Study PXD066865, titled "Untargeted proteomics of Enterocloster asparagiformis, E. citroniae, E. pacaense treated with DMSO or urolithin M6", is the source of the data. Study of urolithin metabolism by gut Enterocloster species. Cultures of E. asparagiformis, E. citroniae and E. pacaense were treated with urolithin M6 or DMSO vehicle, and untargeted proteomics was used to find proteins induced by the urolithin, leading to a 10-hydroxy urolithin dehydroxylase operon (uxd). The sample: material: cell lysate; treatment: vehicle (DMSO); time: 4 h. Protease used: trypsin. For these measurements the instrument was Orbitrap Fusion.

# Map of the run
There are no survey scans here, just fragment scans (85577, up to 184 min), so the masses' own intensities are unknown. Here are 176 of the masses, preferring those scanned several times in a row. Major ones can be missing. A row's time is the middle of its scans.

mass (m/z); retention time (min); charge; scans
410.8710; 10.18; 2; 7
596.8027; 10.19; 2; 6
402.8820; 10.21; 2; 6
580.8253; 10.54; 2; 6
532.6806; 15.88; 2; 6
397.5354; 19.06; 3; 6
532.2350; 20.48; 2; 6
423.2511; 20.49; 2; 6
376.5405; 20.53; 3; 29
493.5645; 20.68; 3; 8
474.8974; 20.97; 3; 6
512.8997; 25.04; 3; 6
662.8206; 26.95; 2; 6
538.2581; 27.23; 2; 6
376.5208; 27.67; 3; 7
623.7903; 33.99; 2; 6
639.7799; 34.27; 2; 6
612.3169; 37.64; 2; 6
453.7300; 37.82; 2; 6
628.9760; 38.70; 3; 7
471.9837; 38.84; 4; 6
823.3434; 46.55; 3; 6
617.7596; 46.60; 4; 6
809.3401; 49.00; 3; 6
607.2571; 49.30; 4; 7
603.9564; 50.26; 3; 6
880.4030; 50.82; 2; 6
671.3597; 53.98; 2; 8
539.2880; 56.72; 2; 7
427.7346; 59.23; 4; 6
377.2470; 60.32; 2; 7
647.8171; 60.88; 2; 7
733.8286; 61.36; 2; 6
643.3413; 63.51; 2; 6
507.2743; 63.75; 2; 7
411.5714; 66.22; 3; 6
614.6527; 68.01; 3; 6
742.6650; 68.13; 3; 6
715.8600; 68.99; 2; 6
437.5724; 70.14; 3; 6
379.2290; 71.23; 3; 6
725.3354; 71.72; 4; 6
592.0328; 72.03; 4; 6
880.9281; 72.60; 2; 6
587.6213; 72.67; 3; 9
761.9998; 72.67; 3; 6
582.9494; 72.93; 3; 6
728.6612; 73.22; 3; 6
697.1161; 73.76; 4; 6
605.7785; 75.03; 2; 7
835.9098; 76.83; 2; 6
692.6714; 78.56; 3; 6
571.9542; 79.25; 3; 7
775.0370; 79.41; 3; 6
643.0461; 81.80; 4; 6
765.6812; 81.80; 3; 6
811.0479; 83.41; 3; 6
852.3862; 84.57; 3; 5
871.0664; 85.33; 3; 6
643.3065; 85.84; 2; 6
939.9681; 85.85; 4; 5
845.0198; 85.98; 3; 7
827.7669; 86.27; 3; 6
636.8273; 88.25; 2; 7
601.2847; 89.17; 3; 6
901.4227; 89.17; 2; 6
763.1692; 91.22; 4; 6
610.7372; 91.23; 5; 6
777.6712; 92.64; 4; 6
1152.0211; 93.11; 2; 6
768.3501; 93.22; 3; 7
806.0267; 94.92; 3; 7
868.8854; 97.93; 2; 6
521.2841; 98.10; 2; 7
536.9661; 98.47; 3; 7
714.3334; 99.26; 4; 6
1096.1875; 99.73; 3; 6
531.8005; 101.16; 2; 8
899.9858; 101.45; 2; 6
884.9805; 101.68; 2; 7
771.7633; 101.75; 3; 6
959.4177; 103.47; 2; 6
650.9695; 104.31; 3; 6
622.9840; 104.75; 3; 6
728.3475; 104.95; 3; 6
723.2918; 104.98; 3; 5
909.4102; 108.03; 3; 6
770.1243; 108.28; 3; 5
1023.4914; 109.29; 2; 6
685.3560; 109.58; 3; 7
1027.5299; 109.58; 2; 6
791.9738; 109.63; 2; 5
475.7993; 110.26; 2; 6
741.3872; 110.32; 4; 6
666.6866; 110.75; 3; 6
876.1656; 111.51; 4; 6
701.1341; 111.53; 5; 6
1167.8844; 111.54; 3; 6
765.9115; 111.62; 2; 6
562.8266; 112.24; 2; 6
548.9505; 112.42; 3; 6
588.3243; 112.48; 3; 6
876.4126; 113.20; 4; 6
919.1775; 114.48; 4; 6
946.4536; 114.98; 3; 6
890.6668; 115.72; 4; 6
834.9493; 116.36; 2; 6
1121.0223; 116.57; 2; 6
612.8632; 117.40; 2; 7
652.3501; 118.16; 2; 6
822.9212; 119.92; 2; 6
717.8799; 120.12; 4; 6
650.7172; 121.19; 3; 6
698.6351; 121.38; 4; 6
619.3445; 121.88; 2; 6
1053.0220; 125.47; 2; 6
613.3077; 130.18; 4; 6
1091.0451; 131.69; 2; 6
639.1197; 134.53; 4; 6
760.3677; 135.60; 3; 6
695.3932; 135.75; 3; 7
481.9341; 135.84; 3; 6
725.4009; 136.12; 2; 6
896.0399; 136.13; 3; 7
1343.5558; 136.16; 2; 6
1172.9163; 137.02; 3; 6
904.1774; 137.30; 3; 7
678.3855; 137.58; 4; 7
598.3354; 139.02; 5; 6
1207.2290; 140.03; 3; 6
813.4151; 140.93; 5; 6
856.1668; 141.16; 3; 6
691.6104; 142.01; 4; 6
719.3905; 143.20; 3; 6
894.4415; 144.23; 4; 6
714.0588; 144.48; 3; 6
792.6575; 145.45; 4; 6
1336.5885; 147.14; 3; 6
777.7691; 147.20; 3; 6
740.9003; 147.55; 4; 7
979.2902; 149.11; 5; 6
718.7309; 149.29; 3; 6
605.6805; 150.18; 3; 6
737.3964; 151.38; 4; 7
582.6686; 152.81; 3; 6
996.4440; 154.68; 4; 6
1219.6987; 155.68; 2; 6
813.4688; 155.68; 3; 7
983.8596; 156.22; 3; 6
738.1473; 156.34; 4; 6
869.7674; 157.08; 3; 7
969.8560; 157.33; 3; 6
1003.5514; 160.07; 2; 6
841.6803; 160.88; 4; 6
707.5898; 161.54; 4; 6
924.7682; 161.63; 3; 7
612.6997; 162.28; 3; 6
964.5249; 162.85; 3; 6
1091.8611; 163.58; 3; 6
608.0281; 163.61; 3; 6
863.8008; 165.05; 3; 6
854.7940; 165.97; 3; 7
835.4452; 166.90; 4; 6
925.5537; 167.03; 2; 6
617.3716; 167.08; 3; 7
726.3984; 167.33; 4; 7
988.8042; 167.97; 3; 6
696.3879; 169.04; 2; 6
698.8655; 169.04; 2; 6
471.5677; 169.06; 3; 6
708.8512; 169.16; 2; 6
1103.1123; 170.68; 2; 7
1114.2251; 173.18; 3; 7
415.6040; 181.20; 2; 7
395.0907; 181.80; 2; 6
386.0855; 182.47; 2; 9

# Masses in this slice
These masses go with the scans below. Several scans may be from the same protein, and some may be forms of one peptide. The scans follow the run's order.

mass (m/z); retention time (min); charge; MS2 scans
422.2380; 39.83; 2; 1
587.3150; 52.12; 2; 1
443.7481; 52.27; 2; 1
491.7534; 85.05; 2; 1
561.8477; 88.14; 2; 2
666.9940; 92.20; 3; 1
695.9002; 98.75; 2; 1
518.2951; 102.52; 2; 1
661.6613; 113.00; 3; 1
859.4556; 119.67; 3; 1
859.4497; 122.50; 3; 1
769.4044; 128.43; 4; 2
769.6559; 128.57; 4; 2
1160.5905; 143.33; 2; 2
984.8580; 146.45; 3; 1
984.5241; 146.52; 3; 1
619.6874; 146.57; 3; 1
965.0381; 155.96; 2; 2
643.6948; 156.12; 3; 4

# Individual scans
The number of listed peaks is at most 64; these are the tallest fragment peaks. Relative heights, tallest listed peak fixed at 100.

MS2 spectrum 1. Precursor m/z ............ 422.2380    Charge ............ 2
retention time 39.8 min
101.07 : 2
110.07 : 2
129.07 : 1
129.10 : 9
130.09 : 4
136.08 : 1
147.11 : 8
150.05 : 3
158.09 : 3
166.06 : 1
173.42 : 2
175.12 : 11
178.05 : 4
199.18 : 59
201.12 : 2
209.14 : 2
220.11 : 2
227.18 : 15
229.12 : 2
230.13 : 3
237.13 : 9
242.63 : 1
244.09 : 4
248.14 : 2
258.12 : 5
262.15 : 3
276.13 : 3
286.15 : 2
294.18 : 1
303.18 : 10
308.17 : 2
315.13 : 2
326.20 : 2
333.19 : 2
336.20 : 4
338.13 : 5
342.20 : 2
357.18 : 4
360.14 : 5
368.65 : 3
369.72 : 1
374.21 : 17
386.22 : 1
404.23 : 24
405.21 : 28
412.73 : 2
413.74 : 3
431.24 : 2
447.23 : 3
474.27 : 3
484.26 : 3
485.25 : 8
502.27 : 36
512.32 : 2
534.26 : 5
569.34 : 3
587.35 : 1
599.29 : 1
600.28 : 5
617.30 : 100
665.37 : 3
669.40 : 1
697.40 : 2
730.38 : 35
Suggested sequence: ILDQAGAR
Confidence: high, 99%
Protein: NADPH-dependent 2,4-dienoyl-CoA reductase/sulfur reductase-like enzyme/rhodanese-related sulfurtransferase (ABID13_001851, A0ABV2FW16, Enterocloster citroniae)
What each peak is: 175.12 (y1); 303.18 (y3); 374.21 (y4); 502.27 (y5); 617.30 (y6); 730.38 (y7); 227.18 (b2); 342.20 (b3); 158.09 (y1-17); 286.15 (y3-17); 357.18 (y4-17); 485.25 (y5-17); 599.29 (y6-18); 600.28 (y6-17); 199.18 (a2); 129.07 (internal-AG); 201.12 (internal-LD-28); 229.12 (internal-LD); 244.09 (internal-DQ); 315.13 (internal-DQA); 101.07 (imm. Q)

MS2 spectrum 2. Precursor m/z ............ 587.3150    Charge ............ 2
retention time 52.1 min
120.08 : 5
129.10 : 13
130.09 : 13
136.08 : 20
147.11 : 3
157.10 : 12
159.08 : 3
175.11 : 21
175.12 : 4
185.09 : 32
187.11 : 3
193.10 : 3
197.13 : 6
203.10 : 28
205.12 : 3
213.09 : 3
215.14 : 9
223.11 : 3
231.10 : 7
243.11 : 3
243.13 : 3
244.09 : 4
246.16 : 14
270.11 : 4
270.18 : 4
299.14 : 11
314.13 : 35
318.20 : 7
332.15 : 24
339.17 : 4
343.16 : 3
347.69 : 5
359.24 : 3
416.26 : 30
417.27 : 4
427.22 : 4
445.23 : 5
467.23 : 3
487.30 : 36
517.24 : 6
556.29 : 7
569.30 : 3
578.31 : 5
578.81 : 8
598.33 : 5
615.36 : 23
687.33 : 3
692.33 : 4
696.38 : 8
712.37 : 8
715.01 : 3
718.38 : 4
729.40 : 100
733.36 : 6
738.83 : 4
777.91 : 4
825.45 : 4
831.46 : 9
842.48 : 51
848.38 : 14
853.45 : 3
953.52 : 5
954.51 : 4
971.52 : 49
Suggested sequence: TTEINQAGIAR
Confidence: high, 99%
Protein: ATP-binding cassette domain-containing protein (ABID13_001541, A0AA41K4Y8, Enterocloster citroniae)
What each peak is: 175.12 (y1); 246.16 (y2); 359.24 (y3); 416.26 (y4); 487.30 (y5); 615.36 (y6); 729.40 (y7); 842.48 (y8); 971.52 (y9); 203.10 (b2); 332.15 (b3); 445.23 (b4); 687.33 (b6); 598.33 (y6-17); 712.37 (y7-17); 953.52 (y9-18); 954.51 (y9-17); 185.09 (b2-18); 314.13 (b3-18); 427.22 (b4-18); 175.11 (a2); 578.31 (precursor-18^2); 213.09 (internal-TE-18); 215.14 (internal-EI-28); 231.10 (internal-TE); 243.11 (internal-NQ); 243.13 (internal-EI)

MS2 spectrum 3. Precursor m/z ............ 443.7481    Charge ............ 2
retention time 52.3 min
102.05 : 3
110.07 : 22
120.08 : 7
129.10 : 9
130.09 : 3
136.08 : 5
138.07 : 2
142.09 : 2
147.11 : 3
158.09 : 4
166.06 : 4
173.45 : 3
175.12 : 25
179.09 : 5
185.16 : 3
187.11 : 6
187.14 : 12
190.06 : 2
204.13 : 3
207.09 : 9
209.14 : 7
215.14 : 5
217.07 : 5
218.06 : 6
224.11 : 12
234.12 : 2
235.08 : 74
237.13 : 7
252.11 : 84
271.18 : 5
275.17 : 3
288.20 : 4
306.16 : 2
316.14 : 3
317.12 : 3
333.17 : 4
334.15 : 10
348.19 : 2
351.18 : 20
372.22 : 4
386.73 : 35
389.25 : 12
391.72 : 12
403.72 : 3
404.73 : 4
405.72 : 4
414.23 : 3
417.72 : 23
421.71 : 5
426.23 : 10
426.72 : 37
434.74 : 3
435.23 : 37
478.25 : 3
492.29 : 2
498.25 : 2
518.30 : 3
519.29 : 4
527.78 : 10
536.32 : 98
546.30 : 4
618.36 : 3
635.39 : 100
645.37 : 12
Suggested sequence: NHVFTLR
Confidence: high, 99%
Protein: NADPH-dependent 2,4-dienoyl-CoA reductase/sulfur reductase-like enzyme/rhodanese-related sulfurtransferase (ABID13_001851, A0ABV2FW16, Enterocloster citroniae)
What each peak is: 175.12 (y1); 288.20 (y2); 389.25 (y3); 536.32 (y4); 635.39 (y5); 386.73 (y6^2); 252.11 (b2); 351.18 (b3); 498.25 (b4); 158.09 (y1-17); 271.18 (y2-17); 372.22 (y3-17); 518.30 (y4-18); 519.29 (y4-17); 618.36 (y5-17); 235.08 (b2-17); 333.17 (b3-18); 334.15 (b3-17); 224.11 (a2); 434.74 (precursor-18^2); 435.23 (precursor-17^2); 187.14 (internal-TL-28); 209.14 (internal-HV-28); 215.14 (internal-TL); 237.13 (internal-HV); 348.19 (internal-VFT); 110.07 (imm. H); 120.08 (imm. F)

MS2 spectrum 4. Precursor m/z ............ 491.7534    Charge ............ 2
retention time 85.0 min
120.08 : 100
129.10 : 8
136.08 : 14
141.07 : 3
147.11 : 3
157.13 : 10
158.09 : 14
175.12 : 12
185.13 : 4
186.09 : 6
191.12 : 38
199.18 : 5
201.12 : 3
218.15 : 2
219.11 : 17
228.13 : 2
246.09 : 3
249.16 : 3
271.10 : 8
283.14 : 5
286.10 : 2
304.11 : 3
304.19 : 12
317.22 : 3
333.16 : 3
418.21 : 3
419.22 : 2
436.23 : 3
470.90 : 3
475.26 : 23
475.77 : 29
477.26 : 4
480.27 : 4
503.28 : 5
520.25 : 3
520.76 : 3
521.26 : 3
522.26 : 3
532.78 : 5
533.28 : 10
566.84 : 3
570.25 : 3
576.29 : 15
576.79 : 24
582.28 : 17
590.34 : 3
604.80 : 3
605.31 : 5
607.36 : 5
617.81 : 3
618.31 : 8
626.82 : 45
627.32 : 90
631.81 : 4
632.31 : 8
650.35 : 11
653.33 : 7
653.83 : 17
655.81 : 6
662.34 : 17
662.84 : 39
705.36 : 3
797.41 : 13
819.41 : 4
Suggested sequence: NAFFADVAK
Confidence: high, 99%
Protein: Histidine triad domain protein (CLOSTASPAR_06811, C0DC04, [Clostridium] asparagiforme)
What each peak is: 147.11 (y1); 218.15 (y2); 317.22 (y3); 503.28 (y5); 650.35 (y6); 186.09 (b2); 333.16 (b3); 129.10 (y1-18); 201.12 (y2-17); 158.09 (a2); 120.08 (imm. F)

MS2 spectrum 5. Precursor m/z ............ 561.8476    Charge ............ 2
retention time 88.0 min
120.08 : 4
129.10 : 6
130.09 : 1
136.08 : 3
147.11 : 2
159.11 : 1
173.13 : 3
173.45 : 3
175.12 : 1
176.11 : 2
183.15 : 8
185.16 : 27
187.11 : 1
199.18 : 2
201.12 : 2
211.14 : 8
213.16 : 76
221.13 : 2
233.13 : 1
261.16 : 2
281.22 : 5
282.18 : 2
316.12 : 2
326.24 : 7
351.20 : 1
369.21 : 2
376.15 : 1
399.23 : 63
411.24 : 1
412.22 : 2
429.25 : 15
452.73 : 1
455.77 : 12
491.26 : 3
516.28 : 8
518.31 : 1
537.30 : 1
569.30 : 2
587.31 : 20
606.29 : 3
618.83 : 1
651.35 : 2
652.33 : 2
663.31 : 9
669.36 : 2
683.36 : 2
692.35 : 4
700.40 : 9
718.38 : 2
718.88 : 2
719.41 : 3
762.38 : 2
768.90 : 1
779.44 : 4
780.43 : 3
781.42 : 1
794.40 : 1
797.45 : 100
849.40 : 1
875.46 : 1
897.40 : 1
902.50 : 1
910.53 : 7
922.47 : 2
Suggested sequence: VLIPLASPANK
Confidence: high, 99%
Protein: NADPH-dependent 2,4-dienoyl-CoA reductase/sulfur reductase-like enzyme/rhodanese-related sulfurtransferase (ABID13_001851, A0ABV2FW16, Enterocloster citroniae)
What each peak is: 147.11 (y1); 261.16 (y2); 429.25 (y4); 516.28 (y5); 587.31 (y6); 700.40 (y7); 797.45 (y8); 399.23 (y8^2); 910.53 (y9); 455.77 (y9^2); 213.16 (b2); 326.24 (b3); 129.10 (y1-18); 130.09 (y1-17); 411.24 (y4-18); 412.22 (y4-17); 569.30 (y6-18); 779.44 (y8-18); 780.43 (y8-17); 185.16 (a2); 183.15 (internal-IP-28); 211.14 (internal-IP); 282.18 (internal-PLA); 369.21 (internal-PLAS); 537.30 (internal-PLASPA)

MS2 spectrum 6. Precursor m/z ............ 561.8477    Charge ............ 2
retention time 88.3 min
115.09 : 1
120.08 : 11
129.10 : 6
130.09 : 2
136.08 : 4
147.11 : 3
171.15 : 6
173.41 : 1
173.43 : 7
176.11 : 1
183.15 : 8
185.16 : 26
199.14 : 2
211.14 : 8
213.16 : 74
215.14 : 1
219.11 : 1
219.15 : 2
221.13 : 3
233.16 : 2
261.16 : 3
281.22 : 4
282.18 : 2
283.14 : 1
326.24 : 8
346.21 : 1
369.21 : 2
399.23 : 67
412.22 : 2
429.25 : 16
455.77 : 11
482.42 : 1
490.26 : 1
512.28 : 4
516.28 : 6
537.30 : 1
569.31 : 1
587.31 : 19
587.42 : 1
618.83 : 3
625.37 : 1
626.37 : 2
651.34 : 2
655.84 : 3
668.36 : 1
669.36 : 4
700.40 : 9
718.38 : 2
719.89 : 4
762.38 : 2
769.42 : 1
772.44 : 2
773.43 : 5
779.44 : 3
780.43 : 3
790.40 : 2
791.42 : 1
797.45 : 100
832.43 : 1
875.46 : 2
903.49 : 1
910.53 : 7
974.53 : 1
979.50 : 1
Same precursor as scan 5 and at about the same time. Shared peaks include scan 5's y4, y5, y6, y7, y8, y8^2, y9 and y9^2.
Suggested sequence: VLIPLASPANK
Confidence: high, 99%
Protein: NADPH-dependent 2,4-dienoyl-CoA reductase/sulfur reductase-like enzyme/rhodanese-related sulfurtransferase (ABID13_001851, A0ABV2FW16, Enterocloster citroniae)
What each peak is: 147.11 (y1); 261.16 (y2); 429.25 (y4); 516.28 (y5); 587.31 (y6); 700.40 (y7); 797.45 (y8); 399.23 (y8^2); 910.53 (y9); 455.77 (y9^2); 213.16 (b2); 326.24 (b3); 129.10 (y1-18); 130.09 (y1-17); 412.22 (y4-17); 569.31 (y6-18); 779.44 (y8-18); 780.43 (y8-17); 185.16 (a2); 183.15 (internal-IP-28); 211.14 (internal-IP); 282.18 (internal-PLA); 283.14 (internal-PAN); 369.21 (internal-PLAS); 537.30 (internal-PLASPA)

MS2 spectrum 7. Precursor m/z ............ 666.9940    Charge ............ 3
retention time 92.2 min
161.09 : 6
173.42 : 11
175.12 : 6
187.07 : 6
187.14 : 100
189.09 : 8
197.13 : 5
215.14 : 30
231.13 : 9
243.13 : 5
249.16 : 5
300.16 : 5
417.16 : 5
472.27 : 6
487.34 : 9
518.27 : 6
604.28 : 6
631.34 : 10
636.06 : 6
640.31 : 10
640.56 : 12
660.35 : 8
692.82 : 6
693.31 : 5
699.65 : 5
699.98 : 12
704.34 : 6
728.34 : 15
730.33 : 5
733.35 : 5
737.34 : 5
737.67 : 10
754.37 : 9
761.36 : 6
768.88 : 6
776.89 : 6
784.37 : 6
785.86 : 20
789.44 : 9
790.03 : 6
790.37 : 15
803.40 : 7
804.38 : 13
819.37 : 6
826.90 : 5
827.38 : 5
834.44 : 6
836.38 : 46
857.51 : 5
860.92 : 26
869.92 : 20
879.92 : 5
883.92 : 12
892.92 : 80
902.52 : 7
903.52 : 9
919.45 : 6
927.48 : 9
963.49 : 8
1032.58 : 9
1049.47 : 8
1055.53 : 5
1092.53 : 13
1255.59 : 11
Suggested sequence: TILTDAEYEEM(ox)AEALRK
Confidence: high, 99%
Protein: Histidine triad domain protein (CLOSTASPAR_06811, C0DC04, [Clostridium] asparagiforme)
What each peak is: 487.34 (y4); 834.44 (y7); 963.49 (y8); 1092.53 (y9); 1255.59 (y10); 692.82 (y11^2); 728.34 (y12^2); 785.86 (y13^2); 836.38 (y14^2); 892.92 (y15^2); 215.14 (b2); 804.38 (y14-64^2); 860.92 (y15-64^2); 883.92 (y15-18^2); 197.13 (b2-18); 187.14 (a2); 187.07 (internal-DA); 417.16 (internal-TDAE)

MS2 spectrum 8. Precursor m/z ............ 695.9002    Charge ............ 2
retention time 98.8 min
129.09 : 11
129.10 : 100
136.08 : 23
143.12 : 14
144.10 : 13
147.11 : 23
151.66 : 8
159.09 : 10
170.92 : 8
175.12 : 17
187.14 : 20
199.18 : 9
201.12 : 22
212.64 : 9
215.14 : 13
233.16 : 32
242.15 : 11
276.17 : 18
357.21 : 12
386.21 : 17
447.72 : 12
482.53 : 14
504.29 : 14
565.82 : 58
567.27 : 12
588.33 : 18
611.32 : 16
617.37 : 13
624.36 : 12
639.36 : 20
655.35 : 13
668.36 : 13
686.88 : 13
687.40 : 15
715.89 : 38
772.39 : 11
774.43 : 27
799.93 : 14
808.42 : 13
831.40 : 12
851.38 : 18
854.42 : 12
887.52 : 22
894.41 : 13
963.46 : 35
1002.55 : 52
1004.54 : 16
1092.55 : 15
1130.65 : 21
Suggested sequence: LFKDLSVLDNVK
Confidence: high, 99%
Protein: ATP-binding cassette domain-containing protein (ABID13_001541, A0AA41K4Y8, Enterocloster citroniae)
What each peak is: 147.11 (y1); 588.33 (y5); 687.40 (y6); 774.43 (y7); 887.52 (y8); 1002.55 (y9); 1130.65 (y10); 565.82 (y10^2); 639.36 (y11^2); 504.29 (b4); 617.37 (b5); 129.10 (y1-18); 233.16 (a2); 686.88 (precursor-18^2); 357.21 (internal-KDL)

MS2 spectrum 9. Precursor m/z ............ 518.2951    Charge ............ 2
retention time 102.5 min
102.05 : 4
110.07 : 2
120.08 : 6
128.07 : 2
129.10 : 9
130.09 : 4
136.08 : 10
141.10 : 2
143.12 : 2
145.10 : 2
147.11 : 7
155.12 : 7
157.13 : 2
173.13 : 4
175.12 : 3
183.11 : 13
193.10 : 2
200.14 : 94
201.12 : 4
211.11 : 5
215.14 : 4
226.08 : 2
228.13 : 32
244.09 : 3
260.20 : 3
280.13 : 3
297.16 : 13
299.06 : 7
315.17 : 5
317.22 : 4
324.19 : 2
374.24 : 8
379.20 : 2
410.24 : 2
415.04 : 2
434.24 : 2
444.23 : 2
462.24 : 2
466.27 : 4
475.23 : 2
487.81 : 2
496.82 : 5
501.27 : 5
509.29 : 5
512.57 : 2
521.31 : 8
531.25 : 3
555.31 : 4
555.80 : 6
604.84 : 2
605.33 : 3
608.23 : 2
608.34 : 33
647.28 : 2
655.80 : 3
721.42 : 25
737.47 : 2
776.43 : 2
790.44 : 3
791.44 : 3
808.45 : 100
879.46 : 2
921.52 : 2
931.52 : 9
Suggested sequence: NLSISFGGLK
Confidence: high, 99%
Protein: ATP-binding cassette domain-containing protein (ABID13_001541, A0AA41K4Y8, Enterocloster citroniae)
What each peak is: 147.11 (y1); 260.20 (y2); 317.22 (y3); 374.24 (y4); 521.31 (y5); 608.34 (y6); 721.42 (y7); 808.45 (y8); 228.13 (b2); 315.17 (b3); 129.10 (y1-18); 130.09 (y1-17); 790.44 (y8-18); 211.11 (b2-17); 297.16 (b3-18); 410.24 (b4-18); 200.14 (a2); 509.29 (precursor-18^2); 173.13 (internal-LS-28); 183.11 (internal-LS-18); 201.12 (internal-LS); 120.08 (imm. F)

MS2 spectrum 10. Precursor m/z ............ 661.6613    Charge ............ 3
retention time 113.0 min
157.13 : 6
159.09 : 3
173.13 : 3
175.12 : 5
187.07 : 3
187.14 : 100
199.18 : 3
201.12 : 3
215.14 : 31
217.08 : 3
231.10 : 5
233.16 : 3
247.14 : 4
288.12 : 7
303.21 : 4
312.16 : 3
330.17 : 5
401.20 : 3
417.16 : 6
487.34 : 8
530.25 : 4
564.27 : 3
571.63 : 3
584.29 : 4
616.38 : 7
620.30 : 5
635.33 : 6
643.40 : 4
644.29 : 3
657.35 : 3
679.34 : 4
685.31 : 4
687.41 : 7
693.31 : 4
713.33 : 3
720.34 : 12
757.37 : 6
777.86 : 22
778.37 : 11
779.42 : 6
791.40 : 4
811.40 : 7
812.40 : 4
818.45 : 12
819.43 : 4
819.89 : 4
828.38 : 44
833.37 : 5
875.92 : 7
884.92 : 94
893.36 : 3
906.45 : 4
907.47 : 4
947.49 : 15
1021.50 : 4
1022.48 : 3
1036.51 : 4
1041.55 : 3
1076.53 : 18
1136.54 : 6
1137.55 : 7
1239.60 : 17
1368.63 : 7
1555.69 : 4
Against scan 7, this peptide measures about 16.00 Da lighter. Recurring here: scan 7's b2 and y4. Moved by the same mass, divided by the ion's charge: that scan's y7 to 818.45, y8 to 947.49, y9 to 1076.53, y10 to 1239.60, y12^2 to 720.34.
Suggested sequence: TILTDAEYEEMAEALRK
Confidence: high, 99%
Protein: Histidine triad domain protein (CLOSTASPAR_06811, C0DC04, [Clostridium] asparagiforme)
What each peak is: 303.21 (y2); 487.34 (y4); 616.38 (y5); 687.41 (y6); 818.45 (y7); 947.49 (y8); 1076.53 (y9); 1239.60 (y10); 620.30 (y10^2); 1368.63 (y11); 720.34 (y12^2); 777.86 (y13^2); 828.38 (y14^2); 884.92 (y15^2); 215.14 (b2); 875.92 (y15-18^2); 187.14 (a2); 187.07 (internal-DA); 217.08 (internal-TD); 288.12 (internal-TDA); 401.20 (internal-LTDA); 417.16 (internal-TDAE)

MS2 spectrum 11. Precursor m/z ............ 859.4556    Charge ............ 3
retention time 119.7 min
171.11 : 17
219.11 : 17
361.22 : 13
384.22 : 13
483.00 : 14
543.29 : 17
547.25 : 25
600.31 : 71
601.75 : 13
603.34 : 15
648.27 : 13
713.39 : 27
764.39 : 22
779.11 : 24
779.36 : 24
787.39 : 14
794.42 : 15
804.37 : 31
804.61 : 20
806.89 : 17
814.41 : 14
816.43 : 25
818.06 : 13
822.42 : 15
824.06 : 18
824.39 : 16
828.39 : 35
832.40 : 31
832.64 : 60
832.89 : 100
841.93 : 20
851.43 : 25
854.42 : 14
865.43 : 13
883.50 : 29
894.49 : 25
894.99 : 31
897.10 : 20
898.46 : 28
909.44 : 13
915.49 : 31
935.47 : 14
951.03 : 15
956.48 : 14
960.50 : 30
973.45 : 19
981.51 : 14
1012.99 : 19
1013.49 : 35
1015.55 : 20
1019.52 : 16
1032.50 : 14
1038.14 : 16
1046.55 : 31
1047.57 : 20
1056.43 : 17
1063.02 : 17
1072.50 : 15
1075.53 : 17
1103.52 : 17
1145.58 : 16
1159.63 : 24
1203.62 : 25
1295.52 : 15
Suggested sequence: AVDNFQISIDKGQLYGLIGPNGAGK with an M+1 precursor
Confidence: high, 98%
Protein: ATP-binding cassette domain-containing protein (ABID13_001541, A0AA41K4Y8, Enterocloster citroniae)
What each peak is: 543.29 (y6); 600.31 (y7); 713.39 (y8); 883.50 (y10); 1046.55 (y11); 1159.63 (y12); 794.42 (y16^2); 894.49 (y18^2); 951.03 (y19^2); 171.11 (b2); 547.25 (b5); 1103.52 (b10); 894.99 (y18^2 13C)

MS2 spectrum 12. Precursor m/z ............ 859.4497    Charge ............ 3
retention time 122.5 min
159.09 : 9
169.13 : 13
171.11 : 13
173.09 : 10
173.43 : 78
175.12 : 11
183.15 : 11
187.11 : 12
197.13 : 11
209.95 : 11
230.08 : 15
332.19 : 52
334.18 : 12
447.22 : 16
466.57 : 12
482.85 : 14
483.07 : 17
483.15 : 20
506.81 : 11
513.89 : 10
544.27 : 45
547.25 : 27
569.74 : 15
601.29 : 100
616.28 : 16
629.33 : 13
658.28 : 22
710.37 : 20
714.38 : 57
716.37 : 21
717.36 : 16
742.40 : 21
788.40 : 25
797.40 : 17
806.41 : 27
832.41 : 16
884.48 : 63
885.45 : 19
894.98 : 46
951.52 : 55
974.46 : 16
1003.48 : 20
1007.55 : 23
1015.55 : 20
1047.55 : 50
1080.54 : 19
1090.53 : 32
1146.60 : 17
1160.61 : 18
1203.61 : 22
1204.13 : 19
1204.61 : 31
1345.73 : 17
Suggested sequence: AVDNFQISIDKGQLYGLIGPN(deam)GAGK
Confidence: high, 98%
Protein: ATP-binding cassette domain-containing protein (ABID13_001541, A0AA41K4Y8, Enterocloster citroniae)
What each peak is: 332.19 (y4); 447.22 (y5); 544.27 (y6); 601.29 (y7); 714.38 (y8); 884.48 (y10); 1047.55 (y11); 894.98 (y18^2); 951.52 (y19^2); 1015.55 (y20^2); 1203.61 (y23^2); 171.11 (b2); 547.25 (b5); 788.40 (b7); 187.11 (y2-17); 658.28 (b6-17); 230.08 (internal-DN); 334.18 (internal-LYG)

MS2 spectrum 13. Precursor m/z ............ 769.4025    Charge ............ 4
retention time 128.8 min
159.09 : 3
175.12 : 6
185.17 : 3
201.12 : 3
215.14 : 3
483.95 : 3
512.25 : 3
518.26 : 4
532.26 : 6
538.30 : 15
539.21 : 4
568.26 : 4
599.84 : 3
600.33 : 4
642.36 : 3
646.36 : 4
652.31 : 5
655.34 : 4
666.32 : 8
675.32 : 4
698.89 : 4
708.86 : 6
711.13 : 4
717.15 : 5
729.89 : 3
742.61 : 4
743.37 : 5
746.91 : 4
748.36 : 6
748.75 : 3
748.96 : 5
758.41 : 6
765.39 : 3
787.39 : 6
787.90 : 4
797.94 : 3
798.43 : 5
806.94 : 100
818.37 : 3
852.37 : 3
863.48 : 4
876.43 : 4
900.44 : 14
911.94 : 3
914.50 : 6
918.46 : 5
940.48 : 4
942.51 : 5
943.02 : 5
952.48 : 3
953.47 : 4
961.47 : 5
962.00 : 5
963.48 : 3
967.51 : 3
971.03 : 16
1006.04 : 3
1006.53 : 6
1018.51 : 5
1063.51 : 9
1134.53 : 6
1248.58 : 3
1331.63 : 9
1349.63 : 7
Suggested sequence: LDVRTEGEYAGGTIPGFINIPLDSLRDR
Confidence: fairly high, 90%
Protein: NADPH-dependent 2,4-dienoyl-CoA reductase/sulfur reductase-like enzyme/rhodanese-related sulfurtransferase (ABID13_001851, A0ABV2FW16, Enterocloster citroniae)
What each peak is: 175.12 (y1); 646.36 (y5); 599.84 (y10^2); 758.41 (y13^2); 806.94 (y14^2); 538.30 (y14^3); 863.48 (y15^2); 942.51 (y17^2); 971.03 (y18^2); 1006.53 (y19^2); 900.44 (b8); 1063.51 (b9); 532.26 (b9^2); 1134.53 (b10); 1248.58 (b12); 1349.63 (b13); 675.32 (b13^2); 967.51 (b27^3); 743.37 (y6-18); 797.94 (y14-18^2); 798.43 (y14-17^2); 1331.63 (b13-18); 666.32 (b13-18^2); 201.12 (a2); 215.14 (internal-TI); 642.36 (internal-PGFINI)

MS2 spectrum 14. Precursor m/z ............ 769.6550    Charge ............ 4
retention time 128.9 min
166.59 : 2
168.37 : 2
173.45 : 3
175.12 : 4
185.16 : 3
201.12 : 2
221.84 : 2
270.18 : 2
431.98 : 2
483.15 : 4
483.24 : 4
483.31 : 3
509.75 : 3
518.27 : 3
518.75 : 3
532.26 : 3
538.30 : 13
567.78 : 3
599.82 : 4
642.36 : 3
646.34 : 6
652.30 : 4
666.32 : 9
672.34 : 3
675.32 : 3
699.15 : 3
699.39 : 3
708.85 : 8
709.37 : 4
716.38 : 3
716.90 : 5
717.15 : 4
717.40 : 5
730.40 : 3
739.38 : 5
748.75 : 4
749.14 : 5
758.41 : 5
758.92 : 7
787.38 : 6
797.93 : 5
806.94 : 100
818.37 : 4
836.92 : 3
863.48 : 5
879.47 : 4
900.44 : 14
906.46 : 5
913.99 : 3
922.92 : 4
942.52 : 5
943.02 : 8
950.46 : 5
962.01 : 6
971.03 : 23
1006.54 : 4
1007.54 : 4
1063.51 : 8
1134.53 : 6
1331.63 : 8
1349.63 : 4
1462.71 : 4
Suggested sequence: LDVRTEGEYAGGTIPGFINIPLDSLRDR with an M+1 precursor
Confidence: fairly high, 90%
Protein: NADPH-dependent 2,4-dienoyl-CoA reductase/sulfur reductase-like enzyme/rhodanese-related sulfurtransferase (ABID13_001851, A0ABV2FW16, Enterocloster citroniae)
What each peak is: 175.12 (y1); 599.82 (y10^2); 758.41 (y13^2); 806.94 (y14^2); 538.30 (y14^3); 863.48 (y15^2); 942.52 (y17^2); 971.03 (y18^2); 1006.54 (y19^2); 900.44 (b8); 1063.51 (b9); 532.26 (b9^2); 1134.53 (b10); 567.78 (b10^2); 1349.63 (b13); 675.32 (b13^2); 1462.71 (b14); 797.93 (y14-18^2); 962.01 (y18-18^2); 1331.63 (b13-18); 666.32 (b13-18^2); 201.12 (a2); 758.92 (y13^2 13C); 943.02 (y17^2 13C)

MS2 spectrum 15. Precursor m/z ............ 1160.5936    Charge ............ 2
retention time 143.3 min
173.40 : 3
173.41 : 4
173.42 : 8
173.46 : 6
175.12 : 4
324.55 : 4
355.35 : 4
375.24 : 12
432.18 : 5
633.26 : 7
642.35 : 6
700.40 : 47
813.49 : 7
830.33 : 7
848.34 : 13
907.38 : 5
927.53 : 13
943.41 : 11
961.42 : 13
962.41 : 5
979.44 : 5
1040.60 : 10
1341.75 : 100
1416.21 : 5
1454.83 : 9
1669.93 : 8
Suggested sequence: TEGEYAGGTIPGFINIPLDSLR
Confidence: fairly high, 90%
Protein: NADPH-dependent 2,4-dienoyl-CoA reductase/sulfur reductase-like enzyme/rhodanese-related sulfurtransferase (ABID13_001851, A0ABV2FW16, Enterocloster citroniae)
What each peak is: 175.12 (y1); 375.24 (y3); 700.40 (y6); 813.49 (y7); 927.53 (y8); 1040.60 (y9); 1341.75 (y12); 1454.83 (y13); 1669.93 (y16); 979.44 (b10); 633.26 (b6-18); 848.34 (b9-18); 961.42 (b10-18)

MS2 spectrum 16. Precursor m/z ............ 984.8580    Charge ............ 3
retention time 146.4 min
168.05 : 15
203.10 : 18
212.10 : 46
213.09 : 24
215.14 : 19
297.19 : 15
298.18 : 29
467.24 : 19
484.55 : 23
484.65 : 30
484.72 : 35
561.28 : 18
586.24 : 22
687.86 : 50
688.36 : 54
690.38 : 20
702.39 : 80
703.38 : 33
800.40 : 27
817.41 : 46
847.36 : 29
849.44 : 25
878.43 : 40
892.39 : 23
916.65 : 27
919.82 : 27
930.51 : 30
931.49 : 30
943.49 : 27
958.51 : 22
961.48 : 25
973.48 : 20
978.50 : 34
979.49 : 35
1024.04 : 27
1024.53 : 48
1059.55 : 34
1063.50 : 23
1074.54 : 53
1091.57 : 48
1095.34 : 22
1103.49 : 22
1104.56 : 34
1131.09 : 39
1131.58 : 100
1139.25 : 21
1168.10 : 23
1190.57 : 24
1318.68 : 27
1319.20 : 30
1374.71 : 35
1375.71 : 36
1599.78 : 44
Suggested sequence: TTIFNLLTGVYKPDAGSIELDGVNVTGR with an M+2 precursor
Confidence: fairly high, 90%
Protein: ATP-binding cassette domain-containing protein (ABID13_001541, A0AA41K4Y8, Enterocloster citroniae)
What each peak is: 702.39 (y7); 817.41 (y8); 930.51 (y9); 1059.55 (y10); 1599.78 (y16); 800.40 (y16^2); 1024.04 (y20^2); 1074.54 (y21^2); 1131.09 (y22^2); 1374.71 (y26^2); 203.10 (b2); 690.38 (b6); 298.18 (b3-18); 978.50 (precursor-17^3); 1024.53 (y20^2 13C); 1131.58 (y22^2 13C)

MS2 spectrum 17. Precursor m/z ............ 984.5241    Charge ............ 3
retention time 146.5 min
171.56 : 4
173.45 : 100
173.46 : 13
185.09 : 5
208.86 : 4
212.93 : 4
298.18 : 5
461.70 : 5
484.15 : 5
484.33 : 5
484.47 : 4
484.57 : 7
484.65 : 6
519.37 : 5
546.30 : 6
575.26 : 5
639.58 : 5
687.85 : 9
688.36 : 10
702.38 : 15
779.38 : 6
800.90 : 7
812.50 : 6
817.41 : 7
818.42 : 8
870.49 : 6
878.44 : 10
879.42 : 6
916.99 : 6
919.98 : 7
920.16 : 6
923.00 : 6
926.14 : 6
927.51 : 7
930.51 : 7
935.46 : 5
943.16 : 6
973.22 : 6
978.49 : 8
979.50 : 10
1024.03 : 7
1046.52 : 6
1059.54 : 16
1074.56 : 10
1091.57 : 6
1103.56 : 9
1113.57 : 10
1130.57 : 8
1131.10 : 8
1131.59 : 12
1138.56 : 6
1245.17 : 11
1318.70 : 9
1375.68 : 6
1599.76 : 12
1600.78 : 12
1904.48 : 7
Suggested sequence: TTIFNLLTGVYKPDAGSIELDGVNVTGR with an M+1 precursor
Confidence: fairly high, 90%
Protein: ATP-binding cassette domain-containing protein (ABID13_001541, A0AA41K4Y8, Enterocloster citroniae)
What each peak is: 546.30 (y5); 702.38 (y7); 817.41 (y8); 930.51 (y9); 1059.54 (y10); 1024.03 (y20^2); 1074.56 (y21^2); 1131.10 (y22^2); 185.09 (b2-18); 298.18 (b3-18); 818.42 (y8 13C)

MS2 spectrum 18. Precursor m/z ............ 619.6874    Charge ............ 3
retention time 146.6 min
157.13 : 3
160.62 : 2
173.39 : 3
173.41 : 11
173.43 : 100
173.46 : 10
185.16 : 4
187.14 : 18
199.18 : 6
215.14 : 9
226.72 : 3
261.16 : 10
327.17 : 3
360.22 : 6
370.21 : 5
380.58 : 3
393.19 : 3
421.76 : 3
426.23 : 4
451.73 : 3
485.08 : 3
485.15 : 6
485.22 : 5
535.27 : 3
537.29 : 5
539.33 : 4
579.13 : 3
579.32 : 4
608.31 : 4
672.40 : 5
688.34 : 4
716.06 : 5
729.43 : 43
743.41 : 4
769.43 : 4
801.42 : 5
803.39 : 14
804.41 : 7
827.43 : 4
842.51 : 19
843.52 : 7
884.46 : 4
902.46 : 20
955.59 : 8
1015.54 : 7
Suggested sequence: TLFDPGTAVILGAQIVGGK
Confidence: fairly high, 90%
Protein: a variant or close relative of NADPH-dependent 2,4-dienoyl-CoA reductase/sulfur reductase-like enzyme/rhodanese-related sulfurtransferase (ABID13_001851, A0ABV2FW16, Enterocloster citroniae)
What each peak is: 261.16 (y3); 360.22 (y4); 672.40 (y7); 729.43 (y8); 842.51 (y9); 421.76 (y9^2); 955.59 (y10); 215.14 (b2); 803.39 (b8); 902.46 (b9); 1015.54 (b10); 187.14 (a2); 327.17 (internal-PGTA); 370.21 (internal-LGAQ); 426.23 (internal-PGTAV)

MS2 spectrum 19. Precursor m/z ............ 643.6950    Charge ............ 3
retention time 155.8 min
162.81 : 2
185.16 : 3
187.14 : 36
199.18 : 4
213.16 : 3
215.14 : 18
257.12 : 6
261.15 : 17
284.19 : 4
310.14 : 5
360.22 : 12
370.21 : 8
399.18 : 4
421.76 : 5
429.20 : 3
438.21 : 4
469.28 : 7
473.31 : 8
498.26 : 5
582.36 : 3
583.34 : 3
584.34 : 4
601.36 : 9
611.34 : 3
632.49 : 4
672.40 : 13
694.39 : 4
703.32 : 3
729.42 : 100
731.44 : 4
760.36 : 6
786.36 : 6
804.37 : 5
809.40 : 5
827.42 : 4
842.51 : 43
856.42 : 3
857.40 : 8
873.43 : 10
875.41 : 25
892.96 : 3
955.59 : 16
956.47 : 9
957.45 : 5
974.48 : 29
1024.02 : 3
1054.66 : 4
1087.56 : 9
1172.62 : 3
Suggested sequence: TLFDPETAVILGAQIVGGK
Confidence: high, 99%
Protein: NADPH-dependent 2,4-dienoyl-CoA reductase/sulfur reductase-like enzyme/rhodanese-related sulfurtransferase (ABID13_001851, A0ABV2FW16, Enterocloster citroniae)
What each peak is: 261.15 (y3); 360.22 (y4); 473.31 (y5); 601.36 (y6); 672.40 (y7); 729.42 (y8); 842.51 (y9); 421.76 (y9^2); 955.59 (y10); 1054.66 (y11); 215.14 (b2); 703.32 (b6); 804.37 (b7); 875.41 (b8); 974.48 (b9); 1087.56 (b10); 584.34 (y6-17); 786.36 (b7-18); 857.40 (b8-18); 956.47 (b9-18); 187.14 (a2); 185.16 (internal-VI-28); 213.16 (internal-VI); 257.12 (internal-GAQ); 284.19 (internal-AVI); 370.21 (internal-LGAQ); 399.18 (internal-PETA); 498.26 (internal-PETAV)

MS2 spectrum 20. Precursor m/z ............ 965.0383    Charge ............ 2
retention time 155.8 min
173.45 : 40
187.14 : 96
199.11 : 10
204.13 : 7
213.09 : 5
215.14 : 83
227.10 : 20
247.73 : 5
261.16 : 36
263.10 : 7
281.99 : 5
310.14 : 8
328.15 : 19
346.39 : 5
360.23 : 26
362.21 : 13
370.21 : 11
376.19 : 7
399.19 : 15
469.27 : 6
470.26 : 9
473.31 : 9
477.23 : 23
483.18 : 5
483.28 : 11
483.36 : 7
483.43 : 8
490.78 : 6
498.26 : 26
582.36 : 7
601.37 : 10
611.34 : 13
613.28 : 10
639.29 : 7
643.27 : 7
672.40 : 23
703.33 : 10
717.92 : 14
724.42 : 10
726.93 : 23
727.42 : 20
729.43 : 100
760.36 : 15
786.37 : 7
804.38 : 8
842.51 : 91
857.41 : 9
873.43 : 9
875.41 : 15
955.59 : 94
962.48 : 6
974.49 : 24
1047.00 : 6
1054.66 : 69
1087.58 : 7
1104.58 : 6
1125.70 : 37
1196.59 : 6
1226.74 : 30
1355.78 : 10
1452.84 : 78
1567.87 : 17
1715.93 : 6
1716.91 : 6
Same neutral mass as scan 19, in a different charge state and at about the same time. The peaks in common include scan 19's y4, y5, y6, y7, y8, y9, y10 and y11.
Suggested sequence: TLFDPETAVILGAQIVGGK
Confidence: high, 99%
Protein: NADPH-dependent 2,4-dienoyl-CoA reductase/sulfur reductase-like enzyme/rhodanese-related sulfurtransferase (ABID13_001851, A0ABV2FW16, Enterocloster citroniae)
What each peak is: 204.13 (y2); 261.16 (y3); 360.23 (y4); 473.31 (y5); 601.37 (y6); 672.40 (y7); 729.43 (y8); 842.51 (y9); 955.59 (y10); 1054.66 (y11); 1125.70 (y12); 1226.74 (y13); 1355.78 (y14); 1452.84 (y15); 726.93 (y15^2); 1567.87 (y16); 215.14 (b2); 362.21 (b3); 477.23 (b4); 703.33 (b6); 804.38 (b7); 875.41 (b8); 974.49 (b9); 717.92 (y15-18^2); 786.37 (b7-18); 857.41 (b8-18); 187.14 (a2); 199.11 (internal-PE-28); 213.09 (internal-DP); 227.10 (internal-PE); 263.10 (internal-FD); 310.14 (internal-PET-18); 328.15 (internal-PET); 370.21 (internal-LGAQ); 376.19 (internal-LFD); 399.19 (internal-PETA); 498.26 (internal-PETAV); 611.34 (internal-PETAVI)

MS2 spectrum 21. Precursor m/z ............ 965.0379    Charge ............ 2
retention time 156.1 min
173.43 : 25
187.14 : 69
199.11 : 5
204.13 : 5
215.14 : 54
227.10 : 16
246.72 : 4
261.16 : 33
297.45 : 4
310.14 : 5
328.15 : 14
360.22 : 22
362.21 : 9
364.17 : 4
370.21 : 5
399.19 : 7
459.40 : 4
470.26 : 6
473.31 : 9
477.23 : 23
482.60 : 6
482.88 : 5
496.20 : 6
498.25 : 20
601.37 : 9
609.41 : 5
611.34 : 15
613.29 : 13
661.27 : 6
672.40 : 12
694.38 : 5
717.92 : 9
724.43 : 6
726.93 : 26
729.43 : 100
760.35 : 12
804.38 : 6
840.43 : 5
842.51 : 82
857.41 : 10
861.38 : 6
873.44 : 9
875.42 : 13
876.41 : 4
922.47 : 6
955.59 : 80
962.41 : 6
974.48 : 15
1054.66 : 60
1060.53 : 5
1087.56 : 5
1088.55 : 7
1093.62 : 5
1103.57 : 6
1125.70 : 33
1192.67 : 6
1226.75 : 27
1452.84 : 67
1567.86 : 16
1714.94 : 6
Same precursor as scan 20 and at about the same time. Shared peaks include scan 20's y9, y10, y11, y12, y13, y15, y15^2 and y16.
Suggested sequence: TLFDPETAVILGAQIVGGK
Confidence: high, 99%
Protein: NADPH-dependent 2,4-dienoyl-CoA reductase/sulfur reductase-like enzyme/rhodanese-related sulfurtransferase (ABID13_001851, A0ABV2FW16, Enterocloster citroniae)
What each peak is: 204.13 (y2); 261.16 (y3); 360.22 (y4); 473.31 (y5); 601.37 (y6); 672.40 (y7); 729.43 (y8); 842.51 (y9); 955.59 (y10); 1054.66 (y11); 1125.70 (y12); 1226.75 (y13); 1452.84 (y15); 726.93 (y15^2); 1567.86 (y16); 1714.94 (y17); 215.14 (b2); 362.21 (b3); 477.23 (b4); 804.38 (b7); 875.42 (b8); 974.48 (b9); 1087.56 (b10); 717.92 (y15-18^2); 857.41 (b8-18); 187.14 (a2); 199.11 (internal-PE-28); 227.10 (internal-PE); 310.14 (internal-PET-18); 328.15 (internal-PET); 370.21 (internal-LGAQ); 399.19 (internal-PETA); 498.25 (internal-PETAV); 611.34 (internal-PETAVI)

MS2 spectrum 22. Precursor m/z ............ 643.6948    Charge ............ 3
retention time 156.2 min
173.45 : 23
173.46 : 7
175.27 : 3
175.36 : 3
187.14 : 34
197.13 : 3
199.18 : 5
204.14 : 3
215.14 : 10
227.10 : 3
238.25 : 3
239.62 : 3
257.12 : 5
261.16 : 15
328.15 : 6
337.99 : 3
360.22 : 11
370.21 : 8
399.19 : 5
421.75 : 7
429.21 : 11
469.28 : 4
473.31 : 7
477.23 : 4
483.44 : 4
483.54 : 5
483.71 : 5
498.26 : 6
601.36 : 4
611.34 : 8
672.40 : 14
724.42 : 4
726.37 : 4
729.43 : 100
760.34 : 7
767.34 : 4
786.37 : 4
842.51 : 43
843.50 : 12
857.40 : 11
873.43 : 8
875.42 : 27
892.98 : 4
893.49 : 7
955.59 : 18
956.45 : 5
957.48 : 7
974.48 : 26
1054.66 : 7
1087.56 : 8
The same neutral mass as scan 20, at another charge and at about the same time. Shared peaks include scan 20's y3, y4, y5, y7, y8, y9, y10 and y11.
Suggested sequence: TLFDPETAVILGAQIVGGK
Confidence: high, 99%
Protein: NADPH-dependent 2,4-dienoyl-CoA reductase/sulfur reductase-like enzyme/rhodanese-related sulfurtransferase (ABID13_001851, A0ABV2FW16, Enterocloster citroniae)
What each peak is: 204.14 (y2); 261.16 (y3); 360.22 (y4); 473.31 (y5); 672.40 (y7); 729.43 (y8); 842.51 (y9); 421.75 (y9^2); 955.59 (y10); 1054.66 (y11); 215.14 (b2); 477.23 (b4); 875.42 (b8); 974.48 (b9); 1087.56 (b10); 197.13 (b2-18); 786.37 (b7-18); 857.40 (b8-18); 187.14 (a2); 227.10 (internal-PE); 257.12 (internal-GAQ); 328.15 (internal-PET); 370.21 (internal-LGAQ); 399.19 (internal-PETA); 498.26 (internal-PETAV); 611.34 (internal-PETAVI)

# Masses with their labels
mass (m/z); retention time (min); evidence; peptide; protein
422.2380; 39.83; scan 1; ILDQAGAR; NADPH-dependent 2,4-dienoyl-CoA reductase/sulfur reductase-like enzyme/rhodanese-related sulfurtransferase (A0ABV2FW16)
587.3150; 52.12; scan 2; TTEINQAGIAR; ATP-binding cassette domain-containing protein (A0AA41K4Y8)
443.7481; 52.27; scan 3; NHVFTLR; NADPH-dependent 2,4-dienoyl-CoA reductase/sulfur reductase-like enzyme/rhodanese-related sulfurtransferase (A0ABV2FW16)
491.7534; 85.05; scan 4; NAFFADVAK; Histidine triad domain protein (C0DC04)
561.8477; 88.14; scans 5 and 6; VLIPLASPANK; NADPH-dependent 2,4-dienoyl-CoA reductase/sulfur reductase-like enzyme/rhodanese-related sulfurtransferase (A0ABV2FW16)
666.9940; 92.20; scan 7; TILTDAEYEEM(ox)AEALRK; Histidine triad domain protein (C0DC04)
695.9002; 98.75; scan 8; LFKDLSVLDNVK; ATP-binding cassette domain-containing protein (A0AA41K4Y8)
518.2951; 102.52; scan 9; NLSISFGGLK; ATP-binding cassette domain-containing protein (A0AA41K4Y8)
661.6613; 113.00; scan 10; TILTDAEYEEMAEALRK; Histidine triad domain protein (C0DC04)
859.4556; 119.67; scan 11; AVDNFQISIDKGQLYGLIGPNGAGK with an M+1 precursor; ATP-binding cassette domain-containing protein (A0AA41K4Y8)
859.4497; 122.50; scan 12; AVDNFQISIDKGQLYGLIGPN(deam)GAGK; ATP-binding cassette domain-containing protein (A0AA41K4Y8)
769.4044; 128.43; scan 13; LDVRTEGEYAGGTIPGFINIPLDSLRDR; NADPH-dependent 2,4-dienoyl-CoA reductase/sulfur reductase-like enzyme/rhodanese-related sulfurtransferase (A0ABV2FW16)
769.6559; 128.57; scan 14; LDVRTEGEYAGGTIPGFINIPLDSLRDR with an M+1 precursor; NADPH-dependent 2,4-dienoyl-CoA reductase/sulfur reductase-like enzyme/rhodanese-related sulfurtransferase (A0ABV2FW16)
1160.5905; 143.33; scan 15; TEGEYAGGTIPGFINIPLDSLR; NADPH-dependent 2,4-dienoyl-CoA reductase/sulfur reductase-like enzyme/rhodanese-related sulfurtransferase (A0ABV2FW16)
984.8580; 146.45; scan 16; TTIFNLLTGVYKPDAGSIELDGVNVTGR with an M+2 precursor; ATP-binding cassette domain-containing protein (A0AA41K4Y8)
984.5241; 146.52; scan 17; TTIFNLLTGVYKPDAGSIELDGVNVTGR with an M+1 precursor; ATP-binding cassette domain-containing protein (A0AA41K4Y8)
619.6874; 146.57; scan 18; TLFDPGTAVILGAQIVGGK; a variant or close relative of NADPH-dependent 2,4-dienoyl-CoA reductase/sulfur reductase-like enzyme/rhodanese-related sulfurtransferase (A0ABV2FW16)
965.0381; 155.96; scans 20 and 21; TLFDPETAVILGAQIVGGK; NADPH-dependent 2,4-dienoyl-CoA reductase/sulfur reductase-like enzyme/rhodanese-related sulfurtransferase (A0ABV2FW16)
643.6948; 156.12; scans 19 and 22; TLFDPETAVILGAQIVGGK; NADPH-dependent 2,4-dienoyl-CoA reductase/sulfur reductase-like enzyme/rhodanese-related sulfurtransferase (A0ABV2FW16)

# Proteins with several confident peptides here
- Scans 1, 3, 5, 6, 13, 14, 15, 18, 19, 20, 21 and 22: 7 peptides of NADPH-dependent 2,4-dienoyl-CoA reductase/sulfur reductase-like enzyme/rhodanese-related sulfurtransferase (ABID13_001851, A0ABV2FW16, Enterocloster citroniae) or of its close relatives.
- Scans 2, 8, 9, 11, 12, 16 and 17: 5 peptides of ATP-binding cassette domain-containing protein (ABID13_001541, A0AA41K4Y8, Enterocloster citroniae). These scans cover residues 8-70, 72-82 and 89-100 of its 252 residues.
- Scans 4, 7 and 10: 2 peptides of Histidine triad domain protein (CLOSTASPAR_06811, C0DC04, [Clostridium] asparagiforme). These scans cover residues 66-74 and 125-141 of its 146 residues.